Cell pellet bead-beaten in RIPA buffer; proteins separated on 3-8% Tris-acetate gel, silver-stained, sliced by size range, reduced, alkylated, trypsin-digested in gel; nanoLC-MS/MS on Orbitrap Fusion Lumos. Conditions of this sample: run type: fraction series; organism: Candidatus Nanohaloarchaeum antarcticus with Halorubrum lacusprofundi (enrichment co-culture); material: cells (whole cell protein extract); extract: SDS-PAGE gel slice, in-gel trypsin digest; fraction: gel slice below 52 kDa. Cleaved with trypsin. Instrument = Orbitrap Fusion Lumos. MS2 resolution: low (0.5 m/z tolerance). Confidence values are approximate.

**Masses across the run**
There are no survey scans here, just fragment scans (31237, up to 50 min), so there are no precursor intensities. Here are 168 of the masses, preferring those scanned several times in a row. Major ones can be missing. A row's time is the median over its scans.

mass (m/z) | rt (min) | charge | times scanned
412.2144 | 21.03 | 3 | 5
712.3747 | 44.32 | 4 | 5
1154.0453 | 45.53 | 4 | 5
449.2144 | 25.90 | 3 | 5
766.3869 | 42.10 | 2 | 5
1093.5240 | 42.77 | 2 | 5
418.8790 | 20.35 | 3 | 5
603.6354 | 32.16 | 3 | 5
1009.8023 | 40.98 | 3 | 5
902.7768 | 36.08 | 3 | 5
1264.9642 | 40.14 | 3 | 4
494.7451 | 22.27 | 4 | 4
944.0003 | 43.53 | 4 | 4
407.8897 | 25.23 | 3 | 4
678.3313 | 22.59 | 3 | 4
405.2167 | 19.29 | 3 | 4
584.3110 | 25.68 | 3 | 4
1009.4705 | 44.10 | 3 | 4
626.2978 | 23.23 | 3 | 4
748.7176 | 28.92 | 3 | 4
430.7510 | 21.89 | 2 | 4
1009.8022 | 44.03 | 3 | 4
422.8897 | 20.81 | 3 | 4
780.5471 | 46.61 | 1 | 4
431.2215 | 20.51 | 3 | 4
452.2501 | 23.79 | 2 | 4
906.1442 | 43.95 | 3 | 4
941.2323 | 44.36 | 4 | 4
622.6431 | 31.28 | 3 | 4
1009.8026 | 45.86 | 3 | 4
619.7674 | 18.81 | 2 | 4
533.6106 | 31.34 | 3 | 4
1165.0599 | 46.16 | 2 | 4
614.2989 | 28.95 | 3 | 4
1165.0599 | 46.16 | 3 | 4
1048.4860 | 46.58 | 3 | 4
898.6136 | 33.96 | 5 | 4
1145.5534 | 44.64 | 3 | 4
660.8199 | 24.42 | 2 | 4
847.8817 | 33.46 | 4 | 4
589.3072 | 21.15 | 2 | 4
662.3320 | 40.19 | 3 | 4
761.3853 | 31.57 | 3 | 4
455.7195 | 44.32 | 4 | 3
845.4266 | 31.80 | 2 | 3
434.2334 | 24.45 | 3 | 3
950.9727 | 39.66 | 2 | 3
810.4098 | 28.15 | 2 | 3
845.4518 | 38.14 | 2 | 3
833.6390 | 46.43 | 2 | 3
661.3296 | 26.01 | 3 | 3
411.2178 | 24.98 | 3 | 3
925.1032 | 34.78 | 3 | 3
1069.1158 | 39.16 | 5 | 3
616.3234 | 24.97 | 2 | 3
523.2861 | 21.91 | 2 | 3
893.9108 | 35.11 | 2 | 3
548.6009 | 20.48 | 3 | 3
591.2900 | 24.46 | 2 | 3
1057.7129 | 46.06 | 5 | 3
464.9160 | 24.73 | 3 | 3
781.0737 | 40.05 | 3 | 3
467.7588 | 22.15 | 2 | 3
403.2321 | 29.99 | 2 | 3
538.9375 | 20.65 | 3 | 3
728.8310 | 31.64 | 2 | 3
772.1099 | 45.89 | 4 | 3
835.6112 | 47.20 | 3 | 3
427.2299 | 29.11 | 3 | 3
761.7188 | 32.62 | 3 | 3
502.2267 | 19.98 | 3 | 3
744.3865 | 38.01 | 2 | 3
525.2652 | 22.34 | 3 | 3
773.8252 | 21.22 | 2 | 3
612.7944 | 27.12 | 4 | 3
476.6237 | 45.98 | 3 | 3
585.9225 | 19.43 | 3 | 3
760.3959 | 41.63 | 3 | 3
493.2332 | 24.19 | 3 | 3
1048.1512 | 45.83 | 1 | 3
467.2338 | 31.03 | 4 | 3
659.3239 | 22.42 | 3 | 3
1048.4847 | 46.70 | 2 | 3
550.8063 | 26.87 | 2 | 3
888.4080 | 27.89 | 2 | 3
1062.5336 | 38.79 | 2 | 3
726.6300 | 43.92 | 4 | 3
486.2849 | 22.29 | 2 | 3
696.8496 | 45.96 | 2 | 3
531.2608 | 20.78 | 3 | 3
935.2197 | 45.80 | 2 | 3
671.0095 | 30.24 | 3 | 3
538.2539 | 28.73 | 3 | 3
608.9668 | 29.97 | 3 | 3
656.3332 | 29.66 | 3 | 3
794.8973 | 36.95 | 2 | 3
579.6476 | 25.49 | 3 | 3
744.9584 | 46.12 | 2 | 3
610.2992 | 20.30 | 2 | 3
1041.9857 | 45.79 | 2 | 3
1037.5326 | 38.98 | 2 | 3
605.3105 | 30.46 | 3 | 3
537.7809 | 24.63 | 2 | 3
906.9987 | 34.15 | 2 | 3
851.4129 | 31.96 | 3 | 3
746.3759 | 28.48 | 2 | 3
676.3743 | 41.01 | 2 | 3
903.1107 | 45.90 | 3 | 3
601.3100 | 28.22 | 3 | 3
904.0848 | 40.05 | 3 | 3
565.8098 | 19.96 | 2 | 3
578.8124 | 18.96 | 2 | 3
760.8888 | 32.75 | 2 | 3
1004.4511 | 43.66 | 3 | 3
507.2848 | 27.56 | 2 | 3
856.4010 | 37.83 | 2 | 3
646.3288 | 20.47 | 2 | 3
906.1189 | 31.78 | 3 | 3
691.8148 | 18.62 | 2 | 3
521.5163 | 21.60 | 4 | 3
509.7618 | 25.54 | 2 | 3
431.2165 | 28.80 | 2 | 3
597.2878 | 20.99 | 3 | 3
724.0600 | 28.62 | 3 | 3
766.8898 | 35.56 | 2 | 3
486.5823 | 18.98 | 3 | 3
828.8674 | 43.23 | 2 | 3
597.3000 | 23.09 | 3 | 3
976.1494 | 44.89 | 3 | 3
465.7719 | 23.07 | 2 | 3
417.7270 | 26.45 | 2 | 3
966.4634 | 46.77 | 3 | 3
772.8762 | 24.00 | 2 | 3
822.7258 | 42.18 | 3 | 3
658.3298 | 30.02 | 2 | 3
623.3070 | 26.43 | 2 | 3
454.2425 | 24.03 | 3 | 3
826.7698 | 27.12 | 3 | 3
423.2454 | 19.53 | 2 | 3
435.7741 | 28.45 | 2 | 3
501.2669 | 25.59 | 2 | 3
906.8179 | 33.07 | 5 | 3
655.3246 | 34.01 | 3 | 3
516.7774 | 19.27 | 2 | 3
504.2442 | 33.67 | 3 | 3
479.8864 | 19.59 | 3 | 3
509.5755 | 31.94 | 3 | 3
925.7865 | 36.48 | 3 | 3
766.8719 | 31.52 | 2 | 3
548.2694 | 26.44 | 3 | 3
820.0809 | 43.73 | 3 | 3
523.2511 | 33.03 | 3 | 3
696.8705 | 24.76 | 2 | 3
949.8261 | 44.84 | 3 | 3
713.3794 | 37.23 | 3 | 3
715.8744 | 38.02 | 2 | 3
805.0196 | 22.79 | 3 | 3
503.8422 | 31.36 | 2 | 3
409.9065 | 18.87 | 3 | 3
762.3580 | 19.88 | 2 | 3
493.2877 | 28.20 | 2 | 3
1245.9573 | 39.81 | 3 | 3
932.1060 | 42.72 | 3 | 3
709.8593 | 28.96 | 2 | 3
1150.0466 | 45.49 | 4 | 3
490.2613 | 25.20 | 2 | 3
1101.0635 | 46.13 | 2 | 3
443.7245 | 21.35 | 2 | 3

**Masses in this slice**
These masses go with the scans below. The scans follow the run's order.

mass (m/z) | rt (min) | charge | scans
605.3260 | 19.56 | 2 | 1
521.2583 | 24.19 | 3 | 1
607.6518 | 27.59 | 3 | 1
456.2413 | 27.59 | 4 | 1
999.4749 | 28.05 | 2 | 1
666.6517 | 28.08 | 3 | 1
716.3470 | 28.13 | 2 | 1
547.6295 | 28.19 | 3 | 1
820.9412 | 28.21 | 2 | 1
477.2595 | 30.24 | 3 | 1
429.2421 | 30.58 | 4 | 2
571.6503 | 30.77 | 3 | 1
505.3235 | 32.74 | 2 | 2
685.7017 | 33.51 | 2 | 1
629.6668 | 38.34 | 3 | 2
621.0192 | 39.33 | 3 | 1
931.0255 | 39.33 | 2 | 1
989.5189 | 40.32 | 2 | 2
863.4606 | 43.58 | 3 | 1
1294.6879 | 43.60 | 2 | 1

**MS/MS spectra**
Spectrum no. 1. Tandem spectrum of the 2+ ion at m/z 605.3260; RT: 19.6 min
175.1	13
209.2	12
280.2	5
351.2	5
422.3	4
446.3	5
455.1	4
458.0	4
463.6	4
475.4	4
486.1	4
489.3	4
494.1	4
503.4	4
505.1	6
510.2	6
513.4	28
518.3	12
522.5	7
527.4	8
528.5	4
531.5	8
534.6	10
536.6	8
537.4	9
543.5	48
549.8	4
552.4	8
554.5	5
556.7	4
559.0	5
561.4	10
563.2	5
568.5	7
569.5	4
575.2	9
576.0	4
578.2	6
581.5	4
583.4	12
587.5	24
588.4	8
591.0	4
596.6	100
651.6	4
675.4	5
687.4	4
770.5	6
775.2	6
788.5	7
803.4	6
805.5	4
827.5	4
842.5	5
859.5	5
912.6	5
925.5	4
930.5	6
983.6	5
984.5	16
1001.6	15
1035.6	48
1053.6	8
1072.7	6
Assigned peaks:
- 175.1: y1
- 446.3: y3
- 687.4: y6
- 788.5: y7
- 859.5: y8
- 930.5: y9
- 1001.6: y10
- 1072.7: y11
- 209.2: b2
- 280.2: b3
- 351.2: b4
- 422.3: b5
- 1035.6: b11
- 518.3: b11++
- 770.5: y7-H2O
- 842.5: y8-NH3
- 912.6: y9-H2O
- 983.6: y10-H2O
- 984.5: y10-NH3
- 552.4: a7
- 596.6: parent-H2O++
ID: HAAAATGAIRDR
Est. probability: 99%

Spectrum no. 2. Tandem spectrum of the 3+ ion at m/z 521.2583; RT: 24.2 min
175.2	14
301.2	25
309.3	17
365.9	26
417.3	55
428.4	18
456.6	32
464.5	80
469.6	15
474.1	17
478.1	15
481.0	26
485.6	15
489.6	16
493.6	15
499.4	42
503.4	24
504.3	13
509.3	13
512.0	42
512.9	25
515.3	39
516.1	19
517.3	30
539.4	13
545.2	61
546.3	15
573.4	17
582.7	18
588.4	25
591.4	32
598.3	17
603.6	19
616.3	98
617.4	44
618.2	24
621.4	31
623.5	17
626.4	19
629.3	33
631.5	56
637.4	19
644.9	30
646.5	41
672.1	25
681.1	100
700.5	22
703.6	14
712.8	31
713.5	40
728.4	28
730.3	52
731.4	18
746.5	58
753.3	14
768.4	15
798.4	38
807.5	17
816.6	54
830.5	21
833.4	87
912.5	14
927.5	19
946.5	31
Assigned peaks: none
ID: no confident match

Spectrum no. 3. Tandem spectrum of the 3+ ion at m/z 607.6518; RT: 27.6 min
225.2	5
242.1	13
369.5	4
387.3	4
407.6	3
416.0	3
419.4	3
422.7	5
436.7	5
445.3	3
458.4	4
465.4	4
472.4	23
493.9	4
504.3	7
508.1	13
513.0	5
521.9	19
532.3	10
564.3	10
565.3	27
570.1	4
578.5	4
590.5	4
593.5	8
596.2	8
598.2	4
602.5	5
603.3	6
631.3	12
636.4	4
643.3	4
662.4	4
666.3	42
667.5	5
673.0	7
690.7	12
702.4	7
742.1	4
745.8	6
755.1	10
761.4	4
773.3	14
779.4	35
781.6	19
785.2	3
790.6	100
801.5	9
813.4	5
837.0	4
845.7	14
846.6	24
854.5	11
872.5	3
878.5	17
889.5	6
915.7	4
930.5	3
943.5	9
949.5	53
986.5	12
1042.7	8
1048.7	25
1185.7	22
Assigned peaks:
- 565.3: y5
- 666.3: y6
- 779.4: y7
- 878.5: y8
- 949.5: y9
- 1048.7: y10
- 1185.7: y11
- 593.5: y11++
- 690.7: y13++
- 755.1: y14++
- 790.6: y15++
- 854.5: y16++
- 242.1: b2
- 636.4: b6
- 773.3: b7
- 387.3: b7++
- 872.5: b8
- 436.7: b8++
- 943.5: b9
- 472.4: b9++
- 1042.7: b10
- 521.9: b10++
- 578.5: b11++
- 761.4: y7-H2O
- 781.6: y15-H2O++
- 225.2: b2-NH3
- 667.5: y6 M+1
ID: LQAEGHHVAVLTGGFER
Est. probability: 99%

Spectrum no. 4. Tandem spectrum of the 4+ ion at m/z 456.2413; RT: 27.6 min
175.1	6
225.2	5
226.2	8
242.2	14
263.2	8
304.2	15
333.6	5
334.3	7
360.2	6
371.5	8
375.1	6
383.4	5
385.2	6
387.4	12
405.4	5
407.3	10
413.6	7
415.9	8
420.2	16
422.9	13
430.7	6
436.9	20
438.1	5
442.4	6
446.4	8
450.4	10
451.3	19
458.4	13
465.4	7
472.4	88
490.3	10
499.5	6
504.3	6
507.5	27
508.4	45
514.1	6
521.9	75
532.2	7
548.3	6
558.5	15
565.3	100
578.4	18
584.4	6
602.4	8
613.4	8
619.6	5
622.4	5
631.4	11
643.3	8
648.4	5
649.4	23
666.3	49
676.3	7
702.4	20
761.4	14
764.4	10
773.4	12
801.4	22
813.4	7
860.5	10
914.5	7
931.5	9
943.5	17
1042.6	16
Assigned peaks:
- 175.1: y1
- 304.2: y2
- 451.3: y3
- 226.2: y3++
- 508.4: y4
- 565.3: y5
- 666.3: y6
- 242.2: b2
- 442.4: b4
- 773.4: b7
- 387.4: b7++
- 436.9: b8++
- 943.5: b9
- 472.4: b9++
- 1042.6: b10
- 521.9: b10++
- 578.4: b11++
- 490.3: y4-H2O
- 548.3: y5-NH3
- 649.4: y6-NH3
- 761.4: y7-H2O
- 860.5: y8-H2O
- 931.5: y9-H2O
- 584.4: y11-H2O++
- 225.2: b2-NH3
ID: LQAEGHHVAVLTGGFER with an M+1 precursor
Est. probability: 99%

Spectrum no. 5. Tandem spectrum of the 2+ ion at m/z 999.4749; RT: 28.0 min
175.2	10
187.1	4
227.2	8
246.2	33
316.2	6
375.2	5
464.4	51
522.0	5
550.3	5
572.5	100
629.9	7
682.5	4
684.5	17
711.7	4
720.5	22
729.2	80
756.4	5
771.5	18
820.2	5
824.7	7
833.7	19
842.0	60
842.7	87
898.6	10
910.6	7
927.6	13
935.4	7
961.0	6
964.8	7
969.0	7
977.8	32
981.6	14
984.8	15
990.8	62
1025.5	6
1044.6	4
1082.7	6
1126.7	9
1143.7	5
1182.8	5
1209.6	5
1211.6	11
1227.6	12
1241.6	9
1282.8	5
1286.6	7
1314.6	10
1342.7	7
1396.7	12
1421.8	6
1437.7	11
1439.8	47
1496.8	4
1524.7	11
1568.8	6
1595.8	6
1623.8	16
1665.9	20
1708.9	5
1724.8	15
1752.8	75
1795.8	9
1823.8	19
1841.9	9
Assigned peaks:
- 175.2: y1
- 246.2: y2
- 375.2: y3
- 684.5: y6
- 771.5: y7
- 927.6: y8
- 522.0: y9++
- 1143.7: y10
- 572.5: y10++
- 629.9: y11++
- 729.2: y13++
- 842.0: y15++
- 187.1: b2
- 316.2: b3
- 1227.6: b11
- 1314.6: b12
- 1524.7: b14
- 1623.8: b15
- 1752.8: b16
- 1823.8: b17
- 910.6: y8-NH3
- 1025.5: y9-NH3
- 1126.7: y10-NH3
- 1241.6: y11-NH3
- 1342.7: y12-NH3
- 1439.8: y13-NH3
- 1568.8: y14-NH3
- 1665.9: y15-NH3
- 1209.6: b11-H2O
- 1286.6: a12
- 1496.8: a14
- 1595.8: a15
- 1724.8: a16
- 1795.8: a17
- 990.8: parent-H2O++
ID: [Acetyl]-SGEPEPTDTDRSPLVEAR
Est. probability: 99%

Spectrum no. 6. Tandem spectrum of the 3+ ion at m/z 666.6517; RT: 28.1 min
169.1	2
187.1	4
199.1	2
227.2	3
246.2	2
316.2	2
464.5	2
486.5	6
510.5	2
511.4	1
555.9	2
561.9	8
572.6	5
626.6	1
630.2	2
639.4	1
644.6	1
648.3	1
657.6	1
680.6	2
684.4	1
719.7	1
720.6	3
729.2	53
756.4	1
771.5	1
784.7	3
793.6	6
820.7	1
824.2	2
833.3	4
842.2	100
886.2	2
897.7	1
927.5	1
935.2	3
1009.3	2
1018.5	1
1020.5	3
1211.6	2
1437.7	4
Same neutral mass as scan 5, at another charge and at about the same time. The peaks in common include that scan's b2, b3, y2, y10++, y11++, y13++ and y15++.
Assigned peaks:
- 246.2: y2
- 464.5: y8++
- 572.6: y10++
- 630.2: y11++
- 680.6: y12++
- 729.2: y13++
- 486.5: y13+++
- 793.6: y14++
- 842.2: y15++
- 561.9: y15+++
- 935.2: y17++
- 187.1: b2
- 316.2: b3
ID: [Acetyl]-SGEPEPTDTDRSPLVEAR
Est. probability: 99%

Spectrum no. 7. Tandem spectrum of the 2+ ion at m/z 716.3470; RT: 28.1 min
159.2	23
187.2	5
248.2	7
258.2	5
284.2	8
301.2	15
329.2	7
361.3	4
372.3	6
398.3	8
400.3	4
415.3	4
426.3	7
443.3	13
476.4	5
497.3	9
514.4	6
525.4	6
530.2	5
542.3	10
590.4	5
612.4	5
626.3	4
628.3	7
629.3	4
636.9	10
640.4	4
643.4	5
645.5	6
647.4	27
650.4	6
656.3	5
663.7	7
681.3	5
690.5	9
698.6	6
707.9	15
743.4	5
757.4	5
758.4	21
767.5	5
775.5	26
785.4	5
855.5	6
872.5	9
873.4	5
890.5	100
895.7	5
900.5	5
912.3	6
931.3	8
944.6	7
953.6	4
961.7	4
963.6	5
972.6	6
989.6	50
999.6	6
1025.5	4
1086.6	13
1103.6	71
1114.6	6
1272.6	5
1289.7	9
Assigned peaks:
- 248.2: y2
- 361.3: y3
- 476.4: y4
- 590.4: y5
- 647.4: y6
- 775.5: y7
- 890.5: y8
- 989.6: y9
- 1103.6: y10
- 1289.7: y11
- 645.5: y11++
- 329.2: b3
- 443.3: b4
- 542.3: b5
- 785.4: b7
- 758.4: y7-NH3
- 872.5: y8-H2O
- 972.6: y9-NH3
- 1086.6: y10-NH3
- 1272.6: y11-NH3
- 426.3: b4-NH3
- 525.4: b5-NH3
- 640.4: b6-NH3
- 767.5: b7-H2O
- 301.2: a3
- 415.3: a4
- 514.4: a5
- 159.2: immonium W
ID: AAWNVDQGNDITK
Est. probability: 99%

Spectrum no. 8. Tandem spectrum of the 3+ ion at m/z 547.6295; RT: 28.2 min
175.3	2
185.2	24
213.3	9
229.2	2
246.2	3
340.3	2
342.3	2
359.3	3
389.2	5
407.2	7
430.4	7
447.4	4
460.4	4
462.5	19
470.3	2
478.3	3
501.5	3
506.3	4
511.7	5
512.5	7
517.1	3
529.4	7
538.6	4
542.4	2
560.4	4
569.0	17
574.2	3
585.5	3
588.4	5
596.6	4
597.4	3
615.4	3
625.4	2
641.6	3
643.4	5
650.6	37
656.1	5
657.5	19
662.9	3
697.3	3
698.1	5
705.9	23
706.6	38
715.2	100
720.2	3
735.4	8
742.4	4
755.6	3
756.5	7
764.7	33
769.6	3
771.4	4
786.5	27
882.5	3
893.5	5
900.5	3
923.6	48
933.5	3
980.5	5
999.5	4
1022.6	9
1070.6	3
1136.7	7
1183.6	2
Assigned peaks:
- 175.3: y1
- 246.2: y2
- 359.3: y3
- 430.4: y4
- 529.4: y5
- 657.5: y6
- 786.5: y7
- 923.6: y8
- 462.5: y8++
- 1022.6: y9
- 1136.7: y10
- 569.0: y10++
- 650.6: y11++
- 715.2: y12++
- 764.7: y13++
- 213.3: b2
- 229.2: y2-NH3
- 705.9: y12-H2O++
- 185.2: a2
ID: LVEYNVHEQVAIAR
Est. probability: 99%

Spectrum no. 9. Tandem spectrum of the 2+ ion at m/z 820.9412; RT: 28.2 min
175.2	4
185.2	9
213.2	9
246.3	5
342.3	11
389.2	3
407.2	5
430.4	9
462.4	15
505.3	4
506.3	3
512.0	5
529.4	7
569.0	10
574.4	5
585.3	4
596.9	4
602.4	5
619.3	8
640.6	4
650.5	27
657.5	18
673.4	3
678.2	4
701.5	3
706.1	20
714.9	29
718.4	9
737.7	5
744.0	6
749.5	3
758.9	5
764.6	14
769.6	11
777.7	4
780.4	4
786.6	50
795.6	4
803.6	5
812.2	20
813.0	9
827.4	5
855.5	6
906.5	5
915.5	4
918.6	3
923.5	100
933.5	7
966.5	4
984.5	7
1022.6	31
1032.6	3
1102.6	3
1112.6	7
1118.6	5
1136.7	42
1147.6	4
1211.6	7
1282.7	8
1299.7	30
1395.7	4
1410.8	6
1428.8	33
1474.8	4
The same neutral mass as scan 8, in a different charge state and at about the same time. Shared peaks include that scan's y8, y8++, y9, y10, y10++, y11++, y12++ and y13++.
Assigned peaks:
- 175.2: y1
- 246.3: y2
- 430.4: y4
- 529.4: y5
- 657.5: y6
- 786.6: y7
- 923.5: y8
- 462.4: y8++
- 1022.6: y9
- 512.0: y9++
- 1136.7: y10
- 569.0: y10++
- 1299.7: y11
- 650.5: y11++
- 1428.8: y12
- 714.9: y12++
- 764.6: y13++
- 213.2: b2
- 342.3: b3
- 505.3: b4
- 619.3: b5
- 718.4: b6
- 855.5: b7
- 984.5: b8
- 1112.6: b9
- 1211.6: b10
- 1282.7: b11
- 1395.7: b12
- 906.5: y8-NH3
- 1118.6: y10-H2O
- 1410.8: y12-H2O
- 706.1: y12-H2O++
- 602.4: b5-NH3
- 701.5: b6-NH3
- 966.5: b8-H2O
- 185.2: a2
- 827.4: a7
- 812.2: parent-H2O++
ID: LVEYNVHEQVAIAR
Est. probability: 99%

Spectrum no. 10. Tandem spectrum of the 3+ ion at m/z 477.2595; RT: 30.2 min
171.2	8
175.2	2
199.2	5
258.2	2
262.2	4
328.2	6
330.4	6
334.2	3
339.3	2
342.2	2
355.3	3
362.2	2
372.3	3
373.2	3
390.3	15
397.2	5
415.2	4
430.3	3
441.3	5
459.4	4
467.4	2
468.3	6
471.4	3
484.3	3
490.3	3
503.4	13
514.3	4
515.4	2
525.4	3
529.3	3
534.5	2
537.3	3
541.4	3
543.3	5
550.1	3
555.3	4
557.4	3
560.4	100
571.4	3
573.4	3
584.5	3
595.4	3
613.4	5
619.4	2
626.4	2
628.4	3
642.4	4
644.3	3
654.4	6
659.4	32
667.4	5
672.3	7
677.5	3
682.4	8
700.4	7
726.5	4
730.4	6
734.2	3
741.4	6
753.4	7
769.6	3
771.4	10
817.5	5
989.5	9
Assigned peaks:
- 175.2: y1
- 262.2: y2
- 390.3: y3
- 503.4: y4
- 560.4: y5
- 659.4: y6
- 730.4: y7
- 817.5: y8
- 989.5: y10
- 199.2: b2
- 328.2: b3
- 441.3: b4
- 613.4: b6
- 700.4: b7
- 771.4: b8
- 373.2: y3-NH3
- 642.4: y6-NH3
- 682.4: b7-H2O
- 753.4: b8-H2O
- 171.2: a2
ID: VVELGDSAVGLQSR
Est. probability: 99%

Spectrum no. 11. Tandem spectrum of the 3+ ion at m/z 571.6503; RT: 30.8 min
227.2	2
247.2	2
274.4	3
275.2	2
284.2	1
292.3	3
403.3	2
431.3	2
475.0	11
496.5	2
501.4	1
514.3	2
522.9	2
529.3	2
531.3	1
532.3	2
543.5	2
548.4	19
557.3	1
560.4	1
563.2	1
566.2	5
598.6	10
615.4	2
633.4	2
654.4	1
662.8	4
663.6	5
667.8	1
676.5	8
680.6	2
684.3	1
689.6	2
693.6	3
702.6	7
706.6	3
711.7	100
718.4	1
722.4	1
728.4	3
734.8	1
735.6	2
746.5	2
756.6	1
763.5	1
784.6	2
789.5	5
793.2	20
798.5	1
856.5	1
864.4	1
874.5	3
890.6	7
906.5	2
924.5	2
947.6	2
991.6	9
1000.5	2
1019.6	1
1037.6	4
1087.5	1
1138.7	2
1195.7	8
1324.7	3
Assigned peaks:
- 548.4: y4
- 676.5: y5
- 789.5: y6
- 890.6: y7
- 991.6: y8
- 1138.7: y9
- 1195.7: y10
- 598.6: y10++
- 1324.7: y11
- 662.8: y11++
- 711.7: y12++
- 475.0: y12+++
- 793.2: y13++
- 529.3: y13+++
- 292.3: b2
- 924.5: b8
- 1037.6: b9
- 702.6: y12-H2O++
- 403.3: b7-H2O++
ID: KYPEGFTTLKPYLR
Est. probability: 99%

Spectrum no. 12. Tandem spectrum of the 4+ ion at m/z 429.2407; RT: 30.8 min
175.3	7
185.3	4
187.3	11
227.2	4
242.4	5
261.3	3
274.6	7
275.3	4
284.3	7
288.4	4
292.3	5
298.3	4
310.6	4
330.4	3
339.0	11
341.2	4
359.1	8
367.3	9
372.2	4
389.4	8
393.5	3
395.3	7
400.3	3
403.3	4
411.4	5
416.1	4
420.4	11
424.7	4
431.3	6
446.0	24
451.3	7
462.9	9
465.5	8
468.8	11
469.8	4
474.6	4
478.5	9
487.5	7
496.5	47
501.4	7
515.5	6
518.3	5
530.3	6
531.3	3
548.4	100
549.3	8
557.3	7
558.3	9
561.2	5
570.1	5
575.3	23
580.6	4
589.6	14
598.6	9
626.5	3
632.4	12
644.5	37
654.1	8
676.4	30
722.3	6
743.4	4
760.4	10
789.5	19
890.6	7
Assigned peaks:
- 175.3: y1
- 451.3: y3
- 548.4: y4
- 676.4: y5
- 339.0: y5++
- 789.5: y6
- 890.6: y7
- 446.0: y7++
- 496.5: y8++
- 598.6: y10++
- 292.3: b2
- 518.3: b4
- 575.3: b5
- 722.3: b6
- 462.9: b8++
- 530.3: y4-H2O
- 589.6: y10-H2O++
- 654.1: y11-H2O++
- 372.2: b3-NH3
- 557.3: b5-H2O
- 558.3: b5-NH3
- 549.3: y4 M+1
ID: KYPEGFTTLKPYLR with an M+1 precursor
Est. probability: 99%

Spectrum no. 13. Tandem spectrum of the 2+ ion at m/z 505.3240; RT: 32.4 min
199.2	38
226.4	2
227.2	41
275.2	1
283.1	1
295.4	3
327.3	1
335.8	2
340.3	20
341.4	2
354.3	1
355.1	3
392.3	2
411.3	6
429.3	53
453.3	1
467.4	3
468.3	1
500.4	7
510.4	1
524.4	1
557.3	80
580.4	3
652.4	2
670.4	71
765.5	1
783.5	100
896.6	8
Assigned peaks:
- 275.2: y3
- 429.3: y5
- 500.4: y6
- 557.3: y7
- 670.4: y8
- 783.5: y9
- 392.3: y9++
- 896.6: y10
- 227.2: b2
- 340.3: b3
- 453.3: b4
- 510.4: b5
- 411.3: y5-H2O
- 199.2: a2
ID: ILLLGAPGAGK
Est. probability: 55%
Could also be: ILILGAPGAGK, probability 20%; IILLGAPGAGK, probability 20%
Mass alone cannot separate the I and L versions.

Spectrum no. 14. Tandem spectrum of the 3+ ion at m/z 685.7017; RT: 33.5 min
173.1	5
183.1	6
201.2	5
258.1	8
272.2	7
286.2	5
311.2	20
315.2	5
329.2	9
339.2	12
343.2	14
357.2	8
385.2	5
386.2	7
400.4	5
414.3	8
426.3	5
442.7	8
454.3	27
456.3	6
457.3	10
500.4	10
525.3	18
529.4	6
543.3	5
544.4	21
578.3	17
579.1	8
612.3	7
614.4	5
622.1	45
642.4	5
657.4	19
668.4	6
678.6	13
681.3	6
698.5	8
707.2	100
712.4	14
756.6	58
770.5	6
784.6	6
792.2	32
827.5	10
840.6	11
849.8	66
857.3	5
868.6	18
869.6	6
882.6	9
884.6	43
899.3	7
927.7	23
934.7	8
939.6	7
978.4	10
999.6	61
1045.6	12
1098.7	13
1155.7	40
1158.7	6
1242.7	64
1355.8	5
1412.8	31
Assigned peaks:
- 400.4: y3
- 457.3: y4
- 544.4: y5
- 657.4: y6
- 770.5: y7
- 827.5: y8
- 414.3: y8++
- 884.6: y9
- 442.7: y9++
- 999.6: y10
- 500.4: y10++
- 1098.7: y11
- 1155.7: y12
- 578.3: y12++
- 1242.7: y13
- 622.1: y13++
- 1355.8: y14
- 678.6: y14++
- 1412.8: y15
- 707.2: y15++
- 756.6: y16++
- 792.2: y17++
- 849.8: y18++
- 899.3: y19++
- 927.7: y20++
- 201.2: b2
- 258.1: b3
- 357.2: b4
- 543.3: b6
- 642.4: b7
- 286.2: y2-NH3
- 840.6: y18-H2O++
- 183.1: b2-H2O
- 339.2: b4-H2O
- 454.3: b5-H2O
- 525.3: b6-H2O
- 681.3: b8-H2O
- 173.1: a2
- 329.2: a4 or y6++
ID: EAGVDAVGLSGVDGGLLSGPRK with an M+1 precursor
Est. probability: 99%

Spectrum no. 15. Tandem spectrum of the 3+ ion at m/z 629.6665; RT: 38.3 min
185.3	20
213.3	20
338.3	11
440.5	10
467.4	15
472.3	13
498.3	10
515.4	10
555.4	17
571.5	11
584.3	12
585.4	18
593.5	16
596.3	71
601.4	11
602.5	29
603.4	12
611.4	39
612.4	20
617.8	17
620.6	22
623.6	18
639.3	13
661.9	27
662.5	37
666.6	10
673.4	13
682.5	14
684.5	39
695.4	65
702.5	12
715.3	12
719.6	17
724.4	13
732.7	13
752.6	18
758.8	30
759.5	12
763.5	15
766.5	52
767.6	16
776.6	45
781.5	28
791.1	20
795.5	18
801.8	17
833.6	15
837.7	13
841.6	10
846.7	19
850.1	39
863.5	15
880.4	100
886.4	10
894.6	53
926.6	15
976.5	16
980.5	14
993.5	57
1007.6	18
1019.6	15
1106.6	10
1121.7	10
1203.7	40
Assigned peaks:
- 338.3: y2
- 467.4: y3
- 596.3: y4
- 695.4: y5
- 766.5: y6
- 880.4: y7
- 993.5: y8
- 1106.6: y9
- 1203.7: y10
- 602.5: y10++
- 724.4: y12++
- 213.3: b2
- 555.4: b6
- 684.5: b7
- 781.5: b8
- 894.6: b9
- 1007.6: b10
- 1121.7: b11
- 863.5: y7-NH3
- 976.5: y8-NH3
- 593.5: y10-H2O++
- 185.3: a2
- 767.6: y6 M+1
ID: LVVGADEPILNAVEEYR
Est. probability: 99%

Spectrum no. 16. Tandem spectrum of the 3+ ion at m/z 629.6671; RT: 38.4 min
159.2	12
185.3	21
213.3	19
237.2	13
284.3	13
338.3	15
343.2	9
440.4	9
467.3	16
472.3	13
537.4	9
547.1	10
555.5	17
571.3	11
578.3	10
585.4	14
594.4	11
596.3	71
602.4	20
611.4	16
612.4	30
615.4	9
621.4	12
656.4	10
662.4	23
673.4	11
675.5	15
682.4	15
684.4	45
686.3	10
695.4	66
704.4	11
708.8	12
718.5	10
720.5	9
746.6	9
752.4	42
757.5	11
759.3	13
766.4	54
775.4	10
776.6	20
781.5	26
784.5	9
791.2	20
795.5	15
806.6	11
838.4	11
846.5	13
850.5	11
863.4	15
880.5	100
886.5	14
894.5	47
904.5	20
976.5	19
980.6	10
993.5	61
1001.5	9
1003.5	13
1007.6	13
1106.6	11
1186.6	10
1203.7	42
The same precursor as scan 15 and at about the same time. Recurring here: that scan's y4, y5, y6, y7, y8, y9, y10 and y10++.
Assigned peaks:
- 338.3: y2
- 467.3: y3
- 596.3: y4
- 695.4: y5
- 766.4: y6
- 880.5: y7
- 993.5: y8
- 1106.6: y9
- 1203.7: y10
- 602.4: y10++
- 213.3: b2
- 440.4: b5
- 555.5: b6
- 684.4: b7
- 781.5: b8
- 894.5: b9
- 1007.6: b10
- 775.4: b15++
- 578.3: y4-H2O
- 863.4: y7-NH3
- 976.5: y8-NH3
- 1186.6: y10-NH3
- 537.4: b6-H2O
- 185.3: a2
- 284.3: a3
- 656.4: a7
ID: LVVGADEPILNAVEEYR
Est. probability: 99%

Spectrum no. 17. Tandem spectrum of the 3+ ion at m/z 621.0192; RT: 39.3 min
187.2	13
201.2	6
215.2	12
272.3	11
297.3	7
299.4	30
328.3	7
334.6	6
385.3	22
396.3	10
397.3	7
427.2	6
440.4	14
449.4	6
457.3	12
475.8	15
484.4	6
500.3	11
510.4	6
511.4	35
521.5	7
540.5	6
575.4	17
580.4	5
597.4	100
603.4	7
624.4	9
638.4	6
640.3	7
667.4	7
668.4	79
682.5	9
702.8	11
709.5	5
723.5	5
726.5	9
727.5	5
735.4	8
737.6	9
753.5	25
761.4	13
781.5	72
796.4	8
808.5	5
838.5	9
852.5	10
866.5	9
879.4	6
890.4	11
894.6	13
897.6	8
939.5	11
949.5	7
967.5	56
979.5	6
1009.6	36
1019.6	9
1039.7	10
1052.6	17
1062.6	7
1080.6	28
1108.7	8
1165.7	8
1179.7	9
Assigned peaks:
- 272.3: y2
- 385.3: y3
- 500.3: y4
- 597.4: y5
- 299.4: y5++
- 668.4: y6
- 781.5: y7
- 894.6: y8
- 1009.6: y9
- 1108.7: y10
- 1179.7: y11
- 702.8: y13++
- 215.2: b2
- 328.3: b3
- 457.3: b4
- 682.5: b6
- 753.5: b7
- 852.5: b8
- 967.5: b9
- 484.4: b9++
- 1080.6: b10
- 580.4: y5-NH3
- 735.4: b7-H2O
- 949.5: b9-H2O
- 1062.6: b10-H2O
- 187.2: a2
ID: TLLEPQAVDIIAPDLPR
Est. probability: 99%

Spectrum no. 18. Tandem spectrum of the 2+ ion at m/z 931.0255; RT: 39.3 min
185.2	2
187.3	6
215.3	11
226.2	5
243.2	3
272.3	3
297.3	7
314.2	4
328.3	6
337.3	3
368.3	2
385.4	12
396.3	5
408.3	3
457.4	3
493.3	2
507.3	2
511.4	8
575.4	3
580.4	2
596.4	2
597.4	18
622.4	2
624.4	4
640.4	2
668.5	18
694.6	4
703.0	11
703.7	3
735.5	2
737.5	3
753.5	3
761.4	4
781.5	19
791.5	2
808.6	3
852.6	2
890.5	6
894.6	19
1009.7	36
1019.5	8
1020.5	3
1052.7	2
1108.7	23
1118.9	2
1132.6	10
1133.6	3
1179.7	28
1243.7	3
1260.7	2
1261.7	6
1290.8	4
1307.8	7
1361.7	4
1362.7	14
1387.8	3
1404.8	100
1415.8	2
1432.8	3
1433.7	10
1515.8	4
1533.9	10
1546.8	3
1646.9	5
Same neutral mass as scan 17, at another charge and at about the same time. Recurring here: that scan's y5, y6, y7, y8, y9, y10, y11 and y13++.
Assigned peaks:
- 272.3: y2
- 385.4: y3
- 597.4: y5
- 668.5: y6
- 781.5: y7
- 894.6: y8
- 1009.7: y9
- 1108.7: y10
- 1179.7: y11
- 1307.8: y12
- 1404.8: y13
- 703.0: y13++
- 1533.9: y14
- 1646.9: y15
- 215.3: b2
- 328.3: b3
- 457.4: b4
- 753.5: b7
- 852.6: b8
- 368.3: y3-NH3
- 580.4: y5-NH3
- 1290.8: y12-NH3
- 1387.8: y13-NH3
- 1515.8: y14-H2O
- 735.5: b7-H2O
- 187.3: a2
- 1052.7: a10
ID: TLLEPQAVDIIAPDLPR
Est. probability: 99%

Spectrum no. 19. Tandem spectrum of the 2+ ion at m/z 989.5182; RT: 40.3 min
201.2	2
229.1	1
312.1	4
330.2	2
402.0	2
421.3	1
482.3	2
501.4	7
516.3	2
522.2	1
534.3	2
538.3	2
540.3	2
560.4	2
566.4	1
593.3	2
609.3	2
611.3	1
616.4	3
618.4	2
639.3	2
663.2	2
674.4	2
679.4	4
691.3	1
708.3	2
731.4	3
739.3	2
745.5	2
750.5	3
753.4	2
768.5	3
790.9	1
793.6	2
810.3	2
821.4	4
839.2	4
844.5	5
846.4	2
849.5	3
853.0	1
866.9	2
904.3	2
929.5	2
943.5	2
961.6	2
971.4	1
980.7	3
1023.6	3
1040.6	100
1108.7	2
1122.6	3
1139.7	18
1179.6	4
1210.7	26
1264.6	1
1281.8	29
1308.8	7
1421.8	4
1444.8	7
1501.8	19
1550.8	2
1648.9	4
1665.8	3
Assigned peaks:
- 501.4: y4
- 616.4: y5
- 745.5: y6
- 844.5: y7
- 943.5: y8
- 1040.6: y9
- 1139.7: y10
- 1210.7: y11
- 1281.8: y12
- 1444.8: y13
- 1501.8: y14
- 1648.9: y15
- 229.1: b2
- 330.2: b3
- 534.3: b5
- 768.5: b7
- 1023.6: y9-NH3
- 1122.6: y10-NH3
- 312.1: b3-H2O
- 516.3: b5-H2O
- 679.4: b6-H2O
- 750.5: b7-H2O
- 821.4: b8-H2O
- 201.2: a2
- 980.7: parent-H2O++
ID: DLTFGYAAVPVVEDVNLR
Est. probability: 99%

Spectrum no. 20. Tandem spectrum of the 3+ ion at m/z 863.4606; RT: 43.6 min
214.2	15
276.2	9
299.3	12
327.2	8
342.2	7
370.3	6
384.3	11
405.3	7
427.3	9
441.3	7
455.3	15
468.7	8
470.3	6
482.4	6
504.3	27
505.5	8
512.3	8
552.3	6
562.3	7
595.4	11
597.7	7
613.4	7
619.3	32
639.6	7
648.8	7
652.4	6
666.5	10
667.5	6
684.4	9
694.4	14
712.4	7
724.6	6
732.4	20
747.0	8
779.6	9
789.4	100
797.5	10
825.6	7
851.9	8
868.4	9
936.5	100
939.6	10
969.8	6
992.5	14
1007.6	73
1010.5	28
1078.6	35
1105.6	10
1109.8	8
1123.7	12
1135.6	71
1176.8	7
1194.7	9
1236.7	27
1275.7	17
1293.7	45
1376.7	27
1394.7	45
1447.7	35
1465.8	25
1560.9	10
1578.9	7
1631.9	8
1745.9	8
Assigned peaks:
- 276.2: y2
- 405.3: y3
- 504.3: y4
- 619.3: y5
- 732.4: y6
- 789.4: y7
- 936.5: y8
- 468.7: y8++
- 1007.6: y9
- 1078.6: y10
- 1135.6: y11
- 1236.7: y12
- 1293.7: y13
- 1394.7: y14
- 1465.8: y15
- 1578.9: y16
- 214.2: b3
- 327.2: b4
- 384.3: b5
- 455.3: b6
- 512.3: b7
- 613.4: b8
- 712.4: b9
- 939.6: b11
- 470.3: b11++
- 1010.5: b12
- 1123.7: b13
- 562.3: b13++
- 1194.7: b14
- 1275.7: y13-H2O
- 1376.7: y14-H2O
- 724.6: y15-H2O++
- 1560.9: y16-H2O
- 1631.9: y17-H2O
- 1745.9: y18-H2O
- 595.4: b8-H2O
- 694.4: b9-H2O
- 992.5: b12-H2O
- 1105.6: b13-H2O
- 1176.8: b14-H2O
- 639.6: b15-H2O++
- 747.0: b18-H2O++
- 299.3: a4
- 427.3: a6
- 684.4: a9
- 797.5: a10
- 505.5: y4 M+1
ID: AAALGAGTVLNALATGTGAAFGIDVETR
Est. probability: 99%

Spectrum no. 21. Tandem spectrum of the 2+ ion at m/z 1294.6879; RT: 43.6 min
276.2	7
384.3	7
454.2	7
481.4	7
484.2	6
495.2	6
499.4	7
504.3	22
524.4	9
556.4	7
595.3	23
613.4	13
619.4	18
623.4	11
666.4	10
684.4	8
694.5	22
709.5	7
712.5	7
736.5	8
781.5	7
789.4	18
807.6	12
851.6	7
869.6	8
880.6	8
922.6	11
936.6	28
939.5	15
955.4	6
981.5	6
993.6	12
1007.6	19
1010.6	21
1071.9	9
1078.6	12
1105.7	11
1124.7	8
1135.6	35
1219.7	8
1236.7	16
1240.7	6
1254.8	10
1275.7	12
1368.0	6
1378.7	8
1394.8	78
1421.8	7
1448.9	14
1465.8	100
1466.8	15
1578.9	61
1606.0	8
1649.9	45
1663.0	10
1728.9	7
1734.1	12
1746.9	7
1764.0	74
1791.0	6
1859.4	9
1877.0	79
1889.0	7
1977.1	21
The same neutral mass as scan 20, in a different charge state and at about the same time. Recurring here: that scan's y8, y9, y10, y11, y12, y14, y15 and y16.
Assigned peaks:
- 276.2: y2
- 504.3: y4
- 619.4: y5
- 789.4: y7
- 936.6: y8
- 1007.6: y9
- 1078.6: y10
- 1135.6: y11
- 1236.7: y12
- 1394.8: y14
- 1465.8: y15
- 1578.9: y16
- 1649.9: y17
- 1764.0: y18
- 1877.0: y19
- 384.3: b5
- 613.4: b8
- 712.5: b9
- 939.5: b11
- 1010.6: b12
- 1219.7: y12-NH3
- 1275.7: y13-H2O
- 1746.9: y18-NH3
- 495.2: b7-NH3
- 595.3: b8-H2O
- 694.5: b9-H2O
- 807.6: b10-H2O
- 922.6: b11-NH3
- 993.6: b12-NH3
- 1105.7: b13-H2O
- 484.2: a7
- 684.4: a9
- 1466.8: y15 M+1
ID: AAALGAGTVLNALATGTGAAFGIDVETR
Est. probability: 99%

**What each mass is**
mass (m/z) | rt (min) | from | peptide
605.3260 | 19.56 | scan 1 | HAAAATGAIRDR
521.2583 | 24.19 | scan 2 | unlabelled
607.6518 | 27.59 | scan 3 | LQAEGHHVAVLTGGFER
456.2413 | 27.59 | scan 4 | LQAEGHHVAVLTGGFER with an M+1 precursor
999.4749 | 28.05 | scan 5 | [Acetyl]-SGEPEPTDTDRSPLVEAR
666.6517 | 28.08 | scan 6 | [Acetyl]-SGEPEPTDTDRSPLVEAR
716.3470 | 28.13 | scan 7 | AAWNVDQGNDITK
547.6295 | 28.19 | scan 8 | LVEYNVHEQVAIAR
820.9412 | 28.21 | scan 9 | LVEYNVHEQVAIAR
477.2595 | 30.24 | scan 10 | VVELGDSAVGLQSR
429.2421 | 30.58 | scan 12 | KYPEGFTTLKPYLR with an M+1 precursor
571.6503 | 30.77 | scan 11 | KYPEGFTTLKPYLR
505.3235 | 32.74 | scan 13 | ILLLGAPGAGK (I or L uncertain)
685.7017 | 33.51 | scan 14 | EAGVDAVGLSGVDGGLLSGPRK with an M+1 precursor
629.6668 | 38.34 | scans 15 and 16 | LVVGADEPILNAVEEYR
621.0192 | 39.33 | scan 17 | TLLEPQAVDIIAPDLPR
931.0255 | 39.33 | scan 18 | TLLEPQAVDIIAPDLPR
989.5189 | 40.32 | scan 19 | DLTFGYAAVPVVEDVNLR
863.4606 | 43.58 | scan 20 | AAALGAGTVLNALATGTGAAFGIDVETR
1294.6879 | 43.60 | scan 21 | AAALGAGTVLNALATGTGAAFGIDVETR